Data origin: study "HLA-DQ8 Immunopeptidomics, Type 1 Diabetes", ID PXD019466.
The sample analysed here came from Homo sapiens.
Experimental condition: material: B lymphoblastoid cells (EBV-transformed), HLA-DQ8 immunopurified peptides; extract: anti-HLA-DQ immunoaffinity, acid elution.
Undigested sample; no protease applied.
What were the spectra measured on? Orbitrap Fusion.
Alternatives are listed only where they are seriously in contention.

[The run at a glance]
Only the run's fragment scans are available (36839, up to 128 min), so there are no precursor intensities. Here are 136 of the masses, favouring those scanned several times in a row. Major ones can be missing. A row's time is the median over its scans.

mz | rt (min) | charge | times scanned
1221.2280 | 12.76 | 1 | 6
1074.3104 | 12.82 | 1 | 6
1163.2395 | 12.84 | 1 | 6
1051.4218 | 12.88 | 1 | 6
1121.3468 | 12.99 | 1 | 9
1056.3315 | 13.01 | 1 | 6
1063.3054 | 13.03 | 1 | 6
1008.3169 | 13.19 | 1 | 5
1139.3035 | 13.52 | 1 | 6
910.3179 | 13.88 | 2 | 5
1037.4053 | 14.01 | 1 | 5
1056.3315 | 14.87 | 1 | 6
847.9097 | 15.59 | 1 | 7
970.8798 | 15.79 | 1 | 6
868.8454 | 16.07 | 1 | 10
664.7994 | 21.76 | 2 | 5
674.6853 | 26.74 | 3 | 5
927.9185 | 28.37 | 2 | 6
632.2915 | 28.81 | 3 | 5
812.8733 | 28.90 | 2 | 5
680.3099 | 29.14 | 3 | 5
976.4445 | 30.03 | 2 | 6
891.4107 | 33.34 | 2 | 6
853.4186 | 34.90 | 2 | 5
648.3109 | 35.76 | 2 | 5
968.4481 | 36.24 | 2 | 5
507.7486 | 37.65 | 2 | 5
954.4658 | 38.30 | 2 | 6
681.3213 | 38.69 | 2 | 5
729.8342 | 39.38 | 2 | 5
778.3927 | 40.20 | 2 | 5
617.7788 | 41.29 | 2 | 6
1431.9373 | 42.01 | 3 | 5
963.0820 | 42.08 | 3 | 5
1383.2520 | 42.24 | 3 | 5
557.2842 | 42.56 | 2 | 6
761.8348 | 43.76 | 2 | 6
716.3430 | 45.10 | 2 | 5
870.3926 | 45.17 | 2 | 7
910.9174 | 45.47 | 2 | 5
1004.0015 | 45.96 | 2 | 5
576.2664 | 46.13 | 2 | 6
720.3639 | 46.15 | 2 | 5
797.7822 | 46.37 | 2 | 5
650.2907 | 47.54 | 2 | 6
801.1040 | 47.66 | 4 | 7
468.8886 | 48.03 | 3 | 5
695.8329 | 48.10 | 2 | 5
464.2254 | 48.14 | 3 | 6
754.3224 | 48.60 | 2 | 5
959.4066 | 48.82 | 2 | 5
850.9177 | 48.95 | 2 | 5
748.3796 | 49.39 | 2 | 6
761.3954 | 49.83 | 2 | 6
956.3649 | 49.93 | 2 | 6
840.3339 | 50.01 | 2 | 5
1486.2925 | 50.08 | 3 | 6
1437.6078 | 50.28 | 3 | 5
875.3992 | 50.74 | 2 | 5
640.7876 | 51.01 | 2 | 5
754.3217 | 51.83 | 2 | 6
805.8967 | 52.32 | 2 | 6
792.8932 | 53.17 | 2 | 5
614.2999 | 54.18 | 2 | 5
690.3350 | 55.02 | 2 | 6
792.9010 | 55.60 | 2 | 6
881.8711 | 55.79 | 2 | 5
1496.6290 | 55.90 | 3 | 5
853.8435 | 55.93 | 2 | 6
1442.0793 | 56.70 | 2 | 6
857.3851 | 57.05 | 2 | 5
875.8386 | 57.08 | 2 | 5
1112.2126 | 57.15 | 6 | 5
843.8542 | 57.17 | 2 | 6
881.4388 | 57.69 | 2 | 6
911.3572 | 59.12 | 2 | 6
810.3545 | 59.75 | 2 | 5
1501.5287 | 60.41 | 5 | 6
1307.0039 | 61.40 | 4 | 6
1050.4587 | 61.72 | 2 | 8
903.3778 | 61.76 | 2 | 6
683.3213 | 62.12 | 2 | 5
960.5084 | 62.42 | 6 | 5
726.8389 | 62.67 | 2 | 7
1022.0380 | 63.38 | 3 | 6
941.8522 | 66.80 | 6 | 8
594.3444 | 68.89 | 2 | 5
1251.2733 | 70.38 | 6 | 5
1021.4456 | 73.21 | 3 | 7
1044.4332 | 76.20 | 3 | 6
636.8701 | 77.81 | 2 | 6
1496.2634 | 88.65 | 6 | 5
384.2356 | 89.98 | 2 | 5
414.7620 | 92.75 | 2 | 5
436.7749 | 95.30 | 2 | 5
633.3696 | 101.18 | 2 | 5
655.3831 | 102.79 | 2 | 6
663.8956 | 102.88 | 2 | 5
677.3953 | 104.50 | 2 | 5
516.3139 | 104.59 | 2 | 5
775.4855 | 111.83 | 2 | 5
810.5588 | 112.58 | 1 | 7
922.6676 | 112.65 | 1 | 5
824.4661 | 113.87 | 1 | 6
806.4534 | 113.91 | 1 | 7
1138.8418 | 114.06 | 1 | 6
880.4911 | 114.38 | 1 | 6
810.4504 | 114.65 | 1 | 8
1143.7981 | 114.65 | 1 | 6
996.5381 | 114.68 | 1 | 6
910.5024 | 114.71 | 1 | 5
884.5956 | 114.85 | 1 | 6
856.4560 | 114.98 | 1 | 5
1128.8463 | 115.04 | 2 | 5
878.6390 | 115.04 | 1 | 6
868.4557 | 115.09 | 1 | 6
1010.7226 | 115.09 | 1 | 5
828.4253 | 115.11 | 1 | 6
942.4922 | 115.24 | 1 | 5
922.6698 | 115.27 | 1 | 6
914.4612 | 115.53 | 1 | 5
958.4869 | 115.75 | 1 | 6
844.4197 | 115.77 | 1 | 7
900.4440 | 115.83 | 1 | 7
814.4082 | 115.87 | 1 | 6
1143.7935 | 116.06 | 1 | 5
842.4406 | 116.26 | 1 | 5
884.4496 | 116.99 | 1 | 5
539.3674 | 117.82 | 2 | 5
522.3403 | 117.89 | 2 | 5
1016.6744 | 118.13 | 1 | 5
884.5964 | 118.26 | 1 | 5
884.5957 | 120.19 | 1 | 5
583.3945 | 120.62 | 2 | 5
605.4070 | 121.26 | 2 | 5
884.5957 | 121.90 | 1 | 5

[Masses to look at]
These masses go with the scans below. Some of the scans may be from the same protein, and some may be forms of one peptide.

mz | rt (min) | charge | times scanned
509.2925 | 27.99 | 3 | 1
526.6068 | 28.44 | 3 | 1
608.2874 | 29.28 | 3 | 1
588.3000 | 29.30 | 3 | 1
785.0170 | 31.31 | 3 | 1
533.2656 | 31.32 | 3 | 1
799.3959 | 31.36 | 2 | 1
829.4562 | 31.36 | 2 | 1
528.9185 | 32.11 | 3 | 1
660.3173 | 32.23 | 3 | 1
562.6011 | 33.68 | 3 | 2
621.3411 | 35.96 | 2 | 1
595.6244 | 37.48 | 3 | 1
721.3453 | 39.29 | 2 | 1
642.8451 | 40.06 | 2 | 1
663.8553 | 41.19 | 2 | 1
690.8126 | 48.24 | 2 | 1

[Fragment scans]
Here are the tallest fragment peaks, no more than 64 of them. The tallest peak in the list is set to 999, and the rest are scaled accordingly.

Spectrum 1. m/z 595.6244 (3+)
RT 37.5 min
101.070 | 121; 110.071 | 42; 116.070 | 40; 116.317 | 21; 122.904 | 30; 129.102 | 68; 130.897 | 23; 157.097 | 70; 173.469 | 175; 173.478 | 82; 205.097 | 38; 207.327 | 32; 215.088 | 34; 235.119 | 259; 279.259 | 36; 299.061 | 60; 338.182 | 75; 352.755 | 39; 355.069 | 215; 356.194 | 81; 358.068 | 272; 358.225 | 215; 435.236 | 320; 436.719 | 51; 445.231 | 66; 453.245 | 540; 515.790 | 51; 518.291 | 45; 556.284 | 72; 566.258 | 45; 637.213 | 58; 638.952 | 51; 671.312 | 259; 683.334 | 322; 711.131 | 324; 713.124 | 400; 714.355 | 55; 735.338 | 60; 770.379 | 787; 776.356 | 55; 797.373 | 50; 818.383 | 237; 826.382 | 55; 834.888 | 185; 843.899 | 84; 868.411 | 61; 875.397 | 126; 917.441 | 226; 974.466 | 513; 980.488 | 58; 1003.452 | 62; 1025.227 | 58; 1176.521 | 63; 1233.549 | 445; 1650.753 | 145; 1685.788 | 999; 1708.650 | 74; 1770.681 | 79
Peak identities:
ion	m/z
imm(Q)	101.07
imm(H)	110.07
a2	129.10
b2	157.10
int FG	205.10
int PH	235.12
y3-H2O	338.18
y3	356.19
y4-H2O	435.24
y4	453.25
b5	556.28
y6	683.33
b7	770.38
y15-NH3++	834.89
y8	868.41
b8	917.44
b9	974.47
b15-NH3	1650.75
y15	1685.79
Leading candidate: VGQDRVDFGQTEPHTV
Match confidence: confident
From: Semaphorin-7A (SEMA7A, O75326)

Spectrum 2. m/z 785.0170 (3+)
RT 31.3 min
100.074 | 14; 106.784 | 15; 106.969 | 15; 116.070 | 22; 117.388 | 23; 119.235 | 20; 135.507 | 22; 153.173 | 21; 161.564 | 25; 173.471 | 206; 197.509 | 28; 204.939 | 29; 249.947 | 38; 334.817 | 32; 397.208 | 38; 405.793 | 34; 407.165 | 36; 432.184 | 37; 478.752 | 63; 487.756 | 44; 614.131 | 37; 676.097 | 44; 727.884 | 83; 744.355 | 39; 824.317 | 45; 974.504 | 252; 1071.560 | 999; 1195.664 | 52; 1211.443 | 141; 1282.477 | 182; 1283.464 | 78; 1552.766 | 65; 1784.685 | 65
Peak identities:
ion	m/z
y1	116.07
y10-H2O++	478.75
y10++	487.76
b9	824.32
y10	974.50
y11	1071.56
b12	1211.44
b13	1282.48
Leading candidate: AEGEHGDGAEEEAPPAGPRPGPEP
Match confidence: tentative
From: Protein unc-93 homolog B1 (UNC93B1, Q9H1C4), if the peptide is right

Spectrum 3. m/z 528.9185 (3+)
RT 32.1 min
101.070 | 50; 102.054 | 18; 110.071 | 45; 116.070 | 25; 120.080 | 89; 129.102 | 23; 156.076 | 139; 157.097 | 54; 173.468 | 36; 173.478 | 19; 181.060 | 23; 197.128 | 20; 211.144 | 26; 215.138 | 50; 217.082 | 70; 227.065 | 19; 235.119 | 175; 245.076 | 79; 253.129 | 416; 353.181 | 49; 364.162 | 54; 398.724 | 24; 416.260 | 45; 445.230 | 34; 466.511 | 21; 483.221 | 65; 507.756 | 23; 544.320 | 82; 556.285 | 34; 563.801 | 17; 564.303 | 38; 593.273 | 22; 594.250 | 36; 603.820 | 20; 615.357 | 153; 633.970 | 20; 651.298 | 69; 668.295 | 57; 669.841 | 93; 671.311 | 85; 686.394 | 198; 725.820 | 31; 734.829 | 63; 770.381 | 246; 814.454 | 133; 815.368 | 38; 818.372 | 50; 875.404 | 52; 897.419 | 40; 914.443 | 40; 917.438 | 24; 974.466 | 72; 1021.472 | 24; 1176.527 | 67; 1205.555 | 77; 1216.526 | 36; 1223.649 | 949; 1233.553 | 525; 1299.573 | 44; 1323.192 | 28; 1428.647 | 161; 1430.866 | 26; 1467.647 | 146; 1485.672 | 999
Relative to scan 1, this peptide measures about 200.12 Da lighter. Shared peaks include scan 1's b2, b5, b7, b8 and b9. Shifted by that mass: that scan's y3 to 156.08 (y1 here), y4 to 253.13 (y2 here), y6 to 483.22 (y4 here), y8 to 668.30 (y6 here), y15 to 1485.67 (y13 here).
Peak identities:
ion	m/z
imm(Q)	101.07
imm(E)	102.05
imm(H)	110.07
imm(F)	120.08
a2	129.10
y1	156.08
b2	157.10
y2-H2O	235.12
y2	253.13
y3-H2O	364.16
y4	483.22
b5	556.29
y5-H2O	593.27
y5-NH3	594.25
y6	668.30
y13-NH3++	734.83
b7	770.38
y7	815.37
b8	917.44
b9	974.47
y12	1428.65
y13-H2O	1467.65
y13	1485.67
Leading candidate: VGQDRVDFGQTEPH
Match confidence: confident
From: Semaphorin-7A (SEMA7A, O75326)

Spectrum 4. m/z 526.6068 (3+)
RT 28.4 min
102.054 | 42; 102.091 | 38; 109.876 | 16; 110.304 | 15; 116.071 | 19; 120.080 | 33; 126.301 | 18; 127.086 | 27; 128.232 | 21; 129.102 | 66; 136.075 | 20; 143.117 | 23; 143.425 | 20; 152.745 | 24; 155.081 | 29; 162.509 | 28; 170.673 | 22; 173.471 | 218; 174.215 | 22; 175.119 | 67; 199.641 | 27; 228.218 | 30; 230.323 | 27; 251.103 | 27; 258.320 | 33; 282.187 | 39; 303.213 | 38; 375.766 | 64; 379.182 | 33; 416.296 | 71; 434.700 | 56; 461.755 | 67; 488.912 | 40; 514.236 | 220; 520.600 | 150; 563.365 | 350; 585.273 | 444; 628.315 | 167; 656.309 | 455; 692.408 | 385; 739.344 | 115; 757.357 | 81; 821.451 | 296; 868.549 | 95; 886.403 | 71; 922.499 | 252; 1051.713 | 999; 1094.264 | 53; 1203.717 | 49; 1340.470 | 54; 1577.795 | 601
Peak identities:
ion	m/z
imm(E)	102.05
imm(F)	120.08
y1	175.12
y4++	282.19
y2	303.21
b8++	379.18
y3	416.30
b9-H2O++	434.70
y7++	461.76
b5	514.24
precursor-H2O+++	520.60
y4	563.37
b6	585.27
a7	628.32
b7	656.31
y5	692.41
b8-H2O	739.34
b8	757.36
y6	821.45
b9	886.40
y7	922.50
precursor	1577.80
Leading candidate: RDNAGAATEEFIKR
Match confidence: confident
From: Fructose-bisphosphate aldolase C (ALDOC, P09972)

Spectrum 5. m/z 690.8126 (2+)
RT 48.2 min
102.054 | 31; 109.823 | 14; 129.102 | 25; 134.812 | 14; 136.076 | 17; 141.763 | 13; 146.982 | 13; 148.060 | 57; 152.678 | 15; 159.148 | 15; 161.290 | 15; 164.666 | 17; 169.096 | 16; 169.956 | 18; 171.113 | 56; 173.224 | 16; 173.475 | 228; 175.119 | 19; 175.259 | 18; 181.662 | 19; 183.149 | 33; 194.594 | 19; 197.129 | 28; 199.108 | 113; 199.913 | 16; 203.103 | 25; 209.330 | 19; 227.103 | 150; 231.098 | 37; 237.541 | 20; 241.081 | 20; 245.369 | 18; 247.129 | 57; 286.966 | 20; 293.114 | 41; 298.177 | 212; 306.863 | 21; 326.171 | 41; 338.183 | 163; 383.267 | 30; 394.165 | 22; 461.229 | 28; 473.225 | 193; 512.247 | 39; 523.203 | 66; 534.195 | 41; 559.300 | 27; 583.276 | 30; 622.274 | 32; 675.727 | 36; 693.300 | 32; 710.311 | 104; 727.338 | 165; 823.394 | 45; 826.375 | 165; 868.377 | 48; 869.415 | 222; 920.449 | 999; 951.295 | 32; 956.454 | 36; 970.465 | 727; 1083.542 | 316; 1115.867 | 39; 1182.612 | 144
Peak identities:
ion	m/z
imm(E)	102.05
imm(Y)	136.08
y1	148.06
a2	203.10
b2	231.10
y2	247.13
b3	394.17
y4	473.23
b4	523.20
y5-H2O	583.28
b5	622.27
b6	693.30
Leading candidate: TEYEVASQPEVE
Match confidence: fairly confident
From: Y+L amino acid transporter 1 (SLC7A7, Q9UM01)

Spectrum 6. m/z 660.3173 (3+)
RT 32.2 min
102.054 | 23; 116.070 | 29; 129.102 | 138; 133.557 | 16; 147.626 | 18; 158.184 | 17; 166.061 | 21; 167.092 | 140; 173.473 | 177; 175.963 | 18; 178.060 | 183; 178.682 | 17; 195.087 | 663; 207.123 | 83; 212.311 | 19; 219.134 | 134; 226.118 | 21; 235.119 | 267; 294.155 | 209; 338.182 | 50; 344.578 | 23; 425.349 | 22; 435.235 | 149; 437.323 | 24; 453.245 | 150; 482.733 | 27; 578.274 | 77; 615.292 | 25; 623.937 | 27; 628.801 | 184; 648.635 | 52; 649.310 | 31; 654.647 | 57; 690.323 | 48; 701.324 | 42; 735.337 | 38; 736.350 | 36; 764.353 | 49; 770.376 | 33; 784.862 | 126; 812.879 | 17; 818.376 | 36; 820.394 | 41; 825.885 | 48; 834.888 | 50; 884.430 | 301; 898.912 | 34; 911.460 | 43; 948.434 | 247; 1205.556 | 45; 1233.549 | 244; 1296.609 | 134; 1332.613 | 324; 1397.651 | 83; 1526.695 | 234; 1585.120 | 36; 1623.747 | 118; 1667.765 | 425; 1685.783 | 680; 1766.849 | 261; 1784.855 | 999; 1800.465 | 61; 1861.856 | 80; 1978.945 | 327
Peak identities:
ion	m/z
imm(E)	102.05
a2	167.09
b2	195.09
int PH-CO	207.12
y2	219.13
int PH	235.12
b3	294.16
y3-H2O	338.18
y4-H2O	435.24
y4	453.25
b9++	482.73
y11++	615.29
precursor-NH3+++	654.65
b13-H2O++	690.32
y15-NH3++	834.89
b12	1296.61
b13	1397.65
b14	1526.70
b15	1623.75
y15-H2O	1667.77
y15	1685.78
y16-H2O	1766.85
y16	1784.86
b17	1861.86
precursor	1978.95
Leading candidate: GHVGQDRVDFGQTEPHTV
Match confidence: confident
From: Semaphorin-7A (SEMA7A, O75326)

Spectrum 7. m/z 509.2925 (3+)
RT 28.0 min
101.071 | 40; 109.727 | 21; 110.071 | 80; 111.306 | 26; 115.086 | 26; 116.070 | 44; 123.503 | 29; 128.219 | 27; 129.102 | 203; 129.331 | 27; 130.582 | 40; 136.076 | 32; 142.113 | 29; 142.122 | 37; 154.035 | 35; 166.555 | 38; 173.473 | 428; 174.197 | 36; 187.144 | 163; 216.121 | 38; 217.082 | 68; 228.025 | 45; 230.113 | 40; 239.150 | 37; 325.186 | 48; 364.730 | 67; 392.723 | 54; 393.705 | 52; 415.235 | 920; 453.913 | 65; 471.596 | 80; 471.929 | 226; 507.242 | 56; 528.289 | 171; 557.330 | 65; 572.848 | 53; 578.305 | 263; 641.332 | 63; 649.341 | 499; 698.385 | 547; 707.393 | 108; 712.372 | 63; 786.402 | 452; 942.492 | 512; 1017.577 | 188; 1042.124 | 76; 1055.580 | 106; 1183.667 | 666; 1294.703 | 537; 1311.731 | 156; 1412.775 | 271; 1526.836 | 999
Peak identities:
ion	m/z
imm(Q)	101.07
imm(H)	110.07
a2	187.14
y3++	216.12
int TQ	230.11
b3-H2O	325.19
y6++	393.71
y12+++	471.60
y9++	528.29
y4	578.31
y5	649.34
y12-NH3++	698.39
y6	786.40
y8	942.49
y9	1055.58
y10	1183.67
y11-NH3	1294.70
y11	1311.73
y12	1412.78
Leading candidate: ITQKIGVHAFQQR
Match confidence: confident
From: Ubiquitin-like protein ISG15 (ISG15, P05161)

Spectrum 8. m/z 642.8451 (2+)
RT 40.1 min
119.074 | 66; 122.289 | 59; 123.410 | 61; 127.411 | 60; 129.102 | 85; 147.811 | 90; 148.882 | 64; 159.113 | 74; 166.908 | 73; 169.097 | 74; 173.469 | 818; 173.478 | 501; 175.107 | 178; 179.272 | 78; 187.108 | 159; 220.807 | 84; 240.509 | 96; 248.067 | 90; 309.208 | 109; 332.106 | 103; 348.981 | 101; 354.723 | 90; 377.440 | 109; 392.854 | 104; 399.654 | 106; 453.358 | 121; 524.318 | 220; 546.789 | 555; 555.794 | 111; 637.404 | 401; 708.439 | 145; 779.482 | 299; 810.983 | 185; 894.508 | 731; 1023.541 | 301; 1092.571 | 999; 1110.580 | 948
Peak identities:
ion	m/z
int SV-CO	159.11
b2	169.10
y2	175.11
int SV	187.11
int DES	332.11
b8++	354.72
b6	524.32
b12-H2O++	546.79
b12++	555.79
b7	637.40
b8	708.44
b9	779.48
b10	894.51
b11	1023.54
b12-H2O	1092.57
b12	1110.58
Leading candidate: APGKGILAADESVG
Match confidence: confident
From: Fructose-bisphosphate aldolase C (ALDOC, P09972)

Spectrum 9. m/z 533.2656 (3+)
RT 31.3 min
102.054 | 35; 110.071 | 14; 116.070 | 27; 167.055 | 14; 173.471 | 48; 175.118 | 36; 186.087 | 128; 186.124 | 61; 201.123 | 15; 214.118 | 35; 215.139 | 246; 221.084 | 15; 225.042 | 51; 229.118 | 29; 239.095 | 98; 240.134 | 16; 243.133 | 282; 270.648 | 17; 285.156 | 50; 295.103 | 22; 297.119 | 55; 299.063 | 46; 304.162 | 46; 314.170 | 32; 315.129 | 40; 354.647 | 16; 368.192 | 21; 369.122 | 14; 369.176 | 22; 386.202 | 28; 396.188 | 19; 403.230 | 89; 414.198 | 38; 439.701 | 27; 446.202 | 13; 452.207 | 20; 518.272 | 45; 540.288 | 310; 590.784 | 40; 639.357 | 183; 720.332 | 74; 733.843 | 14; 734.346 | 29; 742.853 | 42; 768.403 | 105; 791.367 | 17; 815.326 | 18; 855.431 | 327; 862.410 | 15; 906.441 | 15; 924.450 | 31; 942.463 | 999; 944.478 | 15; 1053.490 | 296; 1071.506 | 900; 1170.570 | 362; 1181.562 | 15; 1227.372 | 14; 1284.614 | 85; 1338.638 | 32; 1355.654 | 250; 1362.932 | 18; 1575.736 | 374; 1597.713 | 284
Peak identities:
ion	m/z
imm(E)	102.05
imm(H)	110.07
y1	175.12
int AN	186.09
int NV-CO	186.12
int VE-CO	201.12
int NV	214.12
a2	215.14
int VE	229.12
b2	243.13
y4++	270.65
int ANV	285.16
int EAN-H2O	297.12
y2	304.16
b3	314.17
int EAN	315.13
y3-NH3	386.20
y3	403.23
int EANV	414.20
y4	540.29
y5	639.36
y13-H2O++	733.84
y13++	742.85
y6	768.40
y7	855.43
y8-H2O	924.45
y8	942.46
y9-H2O	1053.49
y9	1071.51
y10	1170.57
y11	1284.61
y12-NH3	1338.64
y12	1355.65
Leading candidate: IEANVESSEVHVER
Match confidence: confident
From: Syntaxin-12 (STX12, Q86Y82)

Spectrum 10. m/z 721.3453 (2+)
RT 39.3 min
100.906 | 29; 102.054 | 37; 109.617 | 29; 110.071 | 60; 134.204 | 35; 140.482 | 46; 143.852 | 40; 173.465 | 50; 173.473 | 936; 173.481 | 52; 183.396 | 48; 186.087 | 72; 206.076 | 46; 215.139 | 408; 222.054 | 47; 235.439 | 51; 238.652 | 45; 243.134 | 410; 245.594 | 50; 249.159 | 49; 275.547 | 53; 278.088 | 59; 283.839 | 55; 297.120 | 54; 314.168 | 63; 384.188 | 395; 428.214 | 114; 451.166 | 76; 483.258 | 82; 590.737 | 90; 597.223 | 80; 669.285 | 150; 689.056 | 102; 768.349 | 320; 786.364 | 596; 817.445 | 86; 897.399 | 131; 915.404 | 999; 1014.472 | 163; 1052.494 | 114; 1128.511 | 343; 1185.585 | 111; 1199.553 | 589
Compared with scan 9, the neutral mass is about 156.10 Da lighter. Recurring here: scan 9's b2 and b3. Moved by the same mass: scan 9's y4 to 384.19 (y3 here), y5 to 483.26 (y4 here), y8 to 786.36 (y7 here), y9 to 915.40 (y8 here), y10 to 1014.47 (y9 here).
Peak identities:
ion	m/z
imm(E)	102.05
imm(H)	110.07
int AN	186.09
a2	215.14
b2	243.13
b3	314.17
y3	384.19
b4	428.21
y4	483.26
y7-H2O	768.35
y7	786.36
y8-H2O	897.40
y8	915.40
y9	1014.47
y10	1128.51
y11	1199.55
Leading candidate: IEANVESSEVHVE
Match confidence: confident
From: Syntaxin-12 (STX12, Q86Y82)

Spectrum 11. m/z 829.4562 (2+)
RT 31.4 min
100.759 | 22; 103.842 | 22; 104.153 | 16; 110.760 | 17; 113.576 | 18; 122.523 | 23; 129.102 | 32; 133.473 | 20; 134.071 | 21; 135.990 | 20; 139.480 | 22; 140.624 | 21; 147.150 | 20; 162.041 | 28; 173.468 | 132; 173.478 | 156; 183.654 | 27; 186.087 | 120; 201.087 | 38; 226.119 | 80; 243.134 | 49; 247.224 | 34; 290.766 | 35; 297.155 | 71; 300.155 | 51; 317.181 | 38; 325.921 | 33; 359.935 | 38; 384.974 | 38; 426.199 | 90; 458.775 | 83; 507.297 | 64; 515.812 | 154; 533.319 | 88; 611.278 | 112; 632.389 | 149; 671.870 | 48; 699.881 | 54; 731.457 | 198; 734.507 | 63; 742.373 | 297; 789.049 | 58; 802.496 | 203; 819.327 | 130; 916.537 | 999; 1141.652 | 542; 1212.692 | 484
Peak identities:
ion	m/z
int AN	186.09
int AE	201.09
int PQ	226.12
y2-NH3	243.13
int PQA	297.16
y3-NH3	300.16
y3	317.18
int PQAE	426.20
b9++	458.78
b10++	507.30
b5	533.32
int PQAEGQ	611.28
b6	632.39
b14++	699.88
b7	731.46
y7	742.37
b8	802.50
b9	916.54
b11	1141.65
b12	1212.69
Leading candidate: KPVAHVVANPQAEGQL
Match confidence: confident
From: Tumor necrosis factor (TNF, P01375)

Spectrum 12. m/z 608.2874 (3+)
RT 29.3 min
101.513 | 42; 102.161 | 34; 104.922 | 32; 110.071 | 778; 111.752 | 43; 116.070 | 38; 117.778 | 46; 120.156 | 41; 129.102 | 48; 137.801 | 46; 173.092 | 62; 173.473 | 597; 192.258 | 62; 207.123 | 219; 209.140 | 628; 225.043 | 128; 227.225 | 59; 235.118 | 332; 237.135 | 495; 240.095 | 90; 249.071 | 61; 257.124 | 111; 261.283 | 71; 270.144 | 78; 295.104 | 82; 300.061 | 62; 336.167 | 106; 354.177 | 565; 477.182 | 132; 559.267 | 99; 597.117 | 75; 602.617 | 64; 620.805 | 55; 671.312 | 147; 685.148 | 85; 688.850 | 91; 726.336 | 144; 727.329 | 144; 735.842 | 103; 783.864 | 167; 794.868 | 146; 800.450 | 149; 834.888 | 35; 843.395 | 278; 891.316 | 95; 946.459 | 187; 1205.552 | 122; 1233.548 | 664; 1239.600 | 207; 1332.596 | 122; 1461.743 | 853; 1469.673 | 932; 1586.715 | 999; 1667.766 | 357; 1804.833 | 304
Peak identities:
ion	m/z
imm(H)	110.07
int PH-CO	207.12
a2	209.14
int PH	235.12
b2	237.14
y2	257.12
y3-H2O	336.17
y3	354.18
b13-H2O++	726.34
b14++	783.86
y15-NH3++	834.89
y15++	843.40
b13	1469.67
y14	1586.72
y15-H2O	1667.77
Leading candidate: HVGQDRVDFGQTEPHT
Match confidence: fairly confident
From: Semaphorin-7A (SEMA7A, O75326)

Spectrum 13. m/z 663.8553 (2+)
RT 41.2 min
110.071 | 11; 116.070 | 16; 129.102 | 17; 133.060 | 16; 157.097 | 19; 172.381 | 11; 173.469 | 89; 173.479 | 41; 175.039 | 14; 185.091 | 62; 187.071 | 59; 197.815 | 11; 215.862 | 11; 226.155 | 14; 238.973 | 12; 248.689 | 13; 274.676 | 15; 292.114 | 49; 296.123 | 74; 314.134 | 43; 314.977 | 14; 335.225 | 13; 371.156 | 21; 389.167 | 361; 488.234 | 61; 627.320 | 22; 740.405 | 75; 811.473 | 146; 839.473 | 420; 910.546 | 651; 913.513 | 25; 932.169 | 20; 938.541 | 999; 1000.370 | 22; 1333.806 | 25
Peak identities:
ion	m/z
int PS-CO	157.10
int PS	185.09
y2-H2O	187.07
y3	292.11
int PSE-H2O	296.12
int PSE	314.13
y4-H2O	371.16
y4	389.17
y5	488.23
b5	627.32
b6	740.41
a7	811.47
b7	839.47
a8	910.55
b8	938.54
Leading candidate: LRDNQLVVPSEG
Match confidence: fairly confident
From: Tumor necrosis factor (TNF, P01375)

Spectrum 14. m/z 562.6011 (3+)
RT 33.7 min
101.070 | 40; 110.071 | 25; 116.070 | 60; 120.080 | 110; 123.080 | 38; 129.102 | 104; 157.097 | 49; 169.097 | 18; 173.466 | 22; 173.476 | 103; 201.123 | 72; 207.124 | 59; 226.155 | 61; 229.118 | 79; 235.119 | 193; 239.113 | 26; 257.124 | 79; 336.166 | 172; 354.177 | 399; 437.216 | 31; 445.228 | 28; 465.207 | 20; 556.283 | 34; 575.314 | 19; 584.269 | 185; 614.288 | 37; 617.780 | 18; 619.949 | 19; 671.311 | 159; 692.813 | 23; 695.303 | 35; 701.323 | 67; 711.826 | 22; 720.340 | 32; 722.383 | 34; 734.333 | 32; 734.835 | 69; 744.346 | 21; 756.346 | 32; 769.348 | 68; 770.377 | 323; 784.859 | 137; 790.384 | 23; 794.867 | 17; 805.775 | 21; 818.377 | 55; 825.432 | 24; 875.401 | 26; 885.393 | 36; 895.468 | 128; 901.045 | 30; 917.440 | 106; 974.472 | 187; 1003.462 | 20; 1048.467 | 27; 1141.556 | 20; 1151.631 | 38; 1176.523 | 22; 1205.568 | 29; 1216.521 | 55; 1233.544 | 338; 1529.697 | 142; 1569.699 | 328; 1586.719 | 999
Compared with scan 1, this peptide measures about 99.07 Da lighter. Shared peaks include scan 1's b2, b5, b7, b8 and b9. Shifted by that mass: scan 1's y3 to 257.12 (y2 here), y4 to 354.18 (y3 here), y6 to 584.27 (y5 here), y8 to 769.35 (y7 here), y15 to 1586.72 (y14 here).
Peak identities:
ion	m/z
imm(Q)	101.07
imm(H)	110.07
imm(F)	120.08
a2	129.10
b2	157.10
int PH-CO	207.12
int PH	235.12
y2-H2O	239.11
y2	257.12
y3-H2O	336.17
y3	354.18
y4-H2O	465.21
b5	556.28
y5	584.27
y12-NH3++	692.81
y6-NH3	695.30
y12++	701.32
y13-H2O++	756.35
y7	769.35
b7	770.38
y14-H2O++	784.86
b8	917.44
b9	974.47
y13	1529.70
y14-NH3	1569.70
y14	1586.72
Leading candidate: VGQDRVDFGQTEPHT
Match confidence: confident
From: Semaphorin-7A (SEMA7A, O75326)

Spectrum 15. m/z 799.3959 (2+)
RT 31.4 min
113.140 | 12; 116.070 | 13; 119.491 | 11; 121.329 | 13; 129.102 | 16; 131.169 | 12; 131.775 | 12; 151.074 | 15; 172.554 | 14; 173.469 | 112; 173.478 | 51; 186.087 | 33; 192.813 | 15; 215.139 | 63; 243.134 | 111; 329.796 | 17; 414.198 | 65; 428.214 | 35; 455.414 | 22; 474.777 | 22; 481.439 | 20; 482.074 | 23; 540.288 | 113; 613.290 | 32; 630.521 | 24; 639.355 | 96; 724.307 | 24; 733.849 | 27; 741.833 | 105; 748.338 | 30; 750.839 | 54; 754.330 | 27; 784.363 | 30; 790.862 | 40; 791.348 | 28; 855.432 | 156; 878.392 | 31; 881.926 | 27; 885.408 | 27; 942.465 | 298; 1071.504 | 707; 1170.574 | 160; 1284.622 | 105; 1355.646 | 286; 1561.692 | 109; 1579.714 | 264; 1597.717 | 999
Same neutral mass as scan 9, in a different charge state and at about the same time. Recurring here: that scan's y4, y5, y7, y8, y9, y10, y11 and y12.
Peak identities:
ion	m/z
int AN	186.09
a2	215.14
b2	243.13
int EANV	414.20
b4	428.21
y4	540.29
y5	639.36
y13-H2O++	733.85
y7	855.43
y8	942.47
y9	1071.50
y10	1170.57
y11	1284.62
y12	1355.65
Leading candidate: IEANVESSEVHVER
Match confidence: confident
From: Syntaxin-12 (STX12, Q86Y82)

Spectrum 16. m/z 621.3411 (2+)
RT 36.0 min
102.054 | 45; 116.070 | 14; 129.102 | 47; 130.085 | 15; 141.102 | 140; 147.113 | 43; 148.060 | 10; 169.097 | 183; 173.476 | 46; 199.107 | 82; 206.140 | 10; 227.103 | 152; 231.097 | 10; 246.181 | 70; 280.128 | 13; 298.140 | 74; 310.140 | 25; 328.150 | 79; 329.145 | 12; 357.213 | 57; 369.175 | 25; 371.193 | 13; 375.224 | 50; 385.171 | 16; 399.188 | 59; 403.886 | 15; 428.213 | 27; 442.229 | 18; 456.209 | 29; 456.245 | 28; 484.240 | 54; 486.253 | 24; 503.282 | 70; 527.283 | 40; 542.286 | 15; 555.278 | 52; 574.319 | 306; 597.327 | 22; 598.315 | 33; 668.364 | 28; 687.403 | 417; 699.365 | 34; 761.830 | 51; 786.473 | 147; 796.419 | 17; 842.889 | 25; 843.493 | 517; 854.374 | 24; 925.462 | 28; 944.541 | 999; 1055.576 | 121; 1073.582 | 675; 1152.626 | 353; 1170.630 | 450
Peak identities:
ion	m/z
imm(E)	102.05
y1-H2O	129.10
y1-NH3	130.09
a2	141.10
y1	147.11
b2	169.10
int PE-CO	199.11
int PE	227.10
int ET	231.10
y2	246.18
b3-H2O	280.13
b3	298.14
int PET-H2O	310.14
int PET	328.15
int AQE	329.15
y3-H2O	357.21
a4	371.19
y3	375.22
int PETG	385.17
b4	399.19
a5	428.21
int IAQE	442.23
b5	456.21
int PETGV	484.24
y4-NH3	486.25
y4	503.28
a6	527.28
b6	555.28
y5	574.32
int PETGVI	597.33
b7	668.36
y6	687.40
y7	786.47
y8	843.49
y9	944.54
y10-H2O	1055.58
y10	1073.58
y11-H2O	1152.63
y11	1170.63
Leading candidate: APETGVIAQEVK
Match confidence: confident
From: Myelin regulatory factor (MYRF, Q9Y2G1)

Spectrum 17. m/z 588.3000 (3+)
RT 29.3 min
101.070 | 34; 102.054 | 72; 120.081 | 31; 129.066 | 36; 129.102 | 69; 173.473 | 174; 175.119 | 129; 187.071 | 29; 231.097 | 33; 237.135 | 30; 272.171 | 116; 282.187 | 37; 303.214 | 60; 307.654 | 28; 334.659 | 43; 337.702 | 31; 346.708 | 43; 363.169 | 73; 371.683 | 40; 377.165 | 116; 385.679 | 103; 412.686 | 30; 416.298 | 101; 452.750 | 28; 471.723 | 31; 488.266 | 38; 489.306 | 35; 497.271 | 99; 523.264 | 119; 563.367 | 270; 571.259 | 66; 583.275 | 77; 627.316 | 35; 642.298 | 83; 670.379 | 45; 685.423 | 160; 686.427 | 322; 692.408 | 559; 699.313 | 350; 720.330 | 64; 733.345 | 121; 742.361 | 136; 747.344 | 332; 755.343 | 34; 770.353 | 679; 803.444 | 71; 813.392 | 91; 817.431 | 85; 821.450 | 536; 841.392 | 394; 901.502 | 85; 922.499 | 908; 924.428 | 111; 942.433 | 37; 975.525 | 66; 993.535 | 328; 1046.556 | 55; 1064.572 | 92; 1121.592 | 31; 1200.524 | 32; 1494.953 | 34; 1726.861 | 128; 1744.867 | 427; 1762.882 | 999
Relative to scan 4, the neutral mass is about 185.08 Da heavier. Recurring here: that scan's y1, y2, y3, y4, y4++, y5, y6 and y7. Shifted by that mass, divided by the ion's charge: that scan's b5 to 699.31 (b7 here), b6 to 770.35 (b8 here), b7 to 841.39 (b9 here), b8 to 942.43 (b10 here), b8++ to 471.72 (b10++ here).
Peak identities:
ion	m/z
imm(Q)	101.07
imm(E)	102.05
imm(F)	120.08
int AG	129.07
y1	175.12
int TE	231.10
y4++	282.19
y2	303.21
y5-H2O++	337.70
y5++	346.71
b8-NH3++	377.17
b8++	385.68
b9-NH3++	412.69
y3	416.30
y7-H2O++	452.75
b10++	471.72
y8-H2O++	488.27
y8++	497.27
y4	563.37
b5	571.26
b6	642.30
y5	692.41
b7	699.31
a8	742.36
b8	770.35
y6-H2O	803.44
a9	813.39
y6	821.45
b9	841.39
y7	922.50
b10-H2O	924.43
b10	942.43
y8-H2O	975.53
y8	993.54
y9-H2O	1046.56
y9	1064.57
y10	1121.59
b12	1200.52
precursor	1762.88
Leading candidate: GQRDNAGAATEEFIKR
Match confidence: confident
From: Fructose-bisphosphate aldolase C (ALDOC, P09972)

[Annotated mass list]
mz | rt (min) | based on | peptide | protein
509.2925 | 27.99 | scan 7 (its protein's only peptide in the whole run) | ITQKIGVHAFQQR | ISG15 (rests on one peptide)
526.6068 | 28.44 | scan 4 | RDNAGAATEEFIKR | ALDOC
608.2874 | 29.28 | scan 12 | HVGQDRVDFGQTEPHT | SEMA7A
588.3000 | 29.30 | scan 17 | GQRDNAGAATEEFIKR | ALDOC
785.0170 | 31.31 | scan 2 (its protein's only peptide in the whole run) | AEGEHGDGAEEEAPPAGPRPGPEP (uncertain) | UNC93B1, if the peptide is right (rests on one peptide)
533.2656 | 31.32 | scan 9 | IEANVESSEVHVER | STX12
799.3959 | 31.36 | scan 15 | IEANVESSEVHVER | STX12
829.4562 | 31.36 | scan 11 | KPVAHVVANPQAEGQL | TNF
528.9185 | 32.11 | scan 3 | VGQDRVDFGQTEPH | SEMA7A
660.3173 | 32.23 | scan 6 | GHVGQDRVDFGQTEPHTV | SEMA7A
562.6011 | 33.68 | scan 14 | VGQDRVDFGQTEPHT | SEMA7A
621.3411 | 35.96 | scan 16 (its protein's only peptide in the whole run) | APETGVIAQEVK | MYRF (rests on one peptide)
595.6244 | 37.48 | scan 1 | VGQDRVDFGQTEPHTV | SEMA7A
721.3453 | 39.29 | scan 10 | IEANVESSEVHVE | STX12
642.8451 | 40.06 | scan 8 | APGKGILAADESVG | ALDOC
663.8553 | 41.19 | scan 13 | LRDNQLVVPSEG | TNF
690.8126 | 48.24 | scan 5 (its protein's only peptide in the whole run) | TEYEVASQPEVE | SLC7A7 (rests on one peptide)

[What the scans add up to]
- Scans 1, 3, 6, 12 and 14: 5 peptides of Semaphorin-7A (SEMA7A, O75326). These scans cover residues 60-77 of its 666 residues.
- Scans 4, 8 and 17: 3 peptides of Fructose-bisphosphate aldolase C (ALDOC, P09972). These scans cover residues 25-38 and 316-331 of its 364 residues.
- Scans 9, 10 and 15: 2 peptides of Syntaxin-12 (STX12, Q86Y82). These scans cover residues 219-232 of its 276 residues.
- Scans 11 and 13: 2 peptides of Tumor necrosis factor (TNF, P01375). These scans cover residues 87-102 and 119-130 of its 233 residues.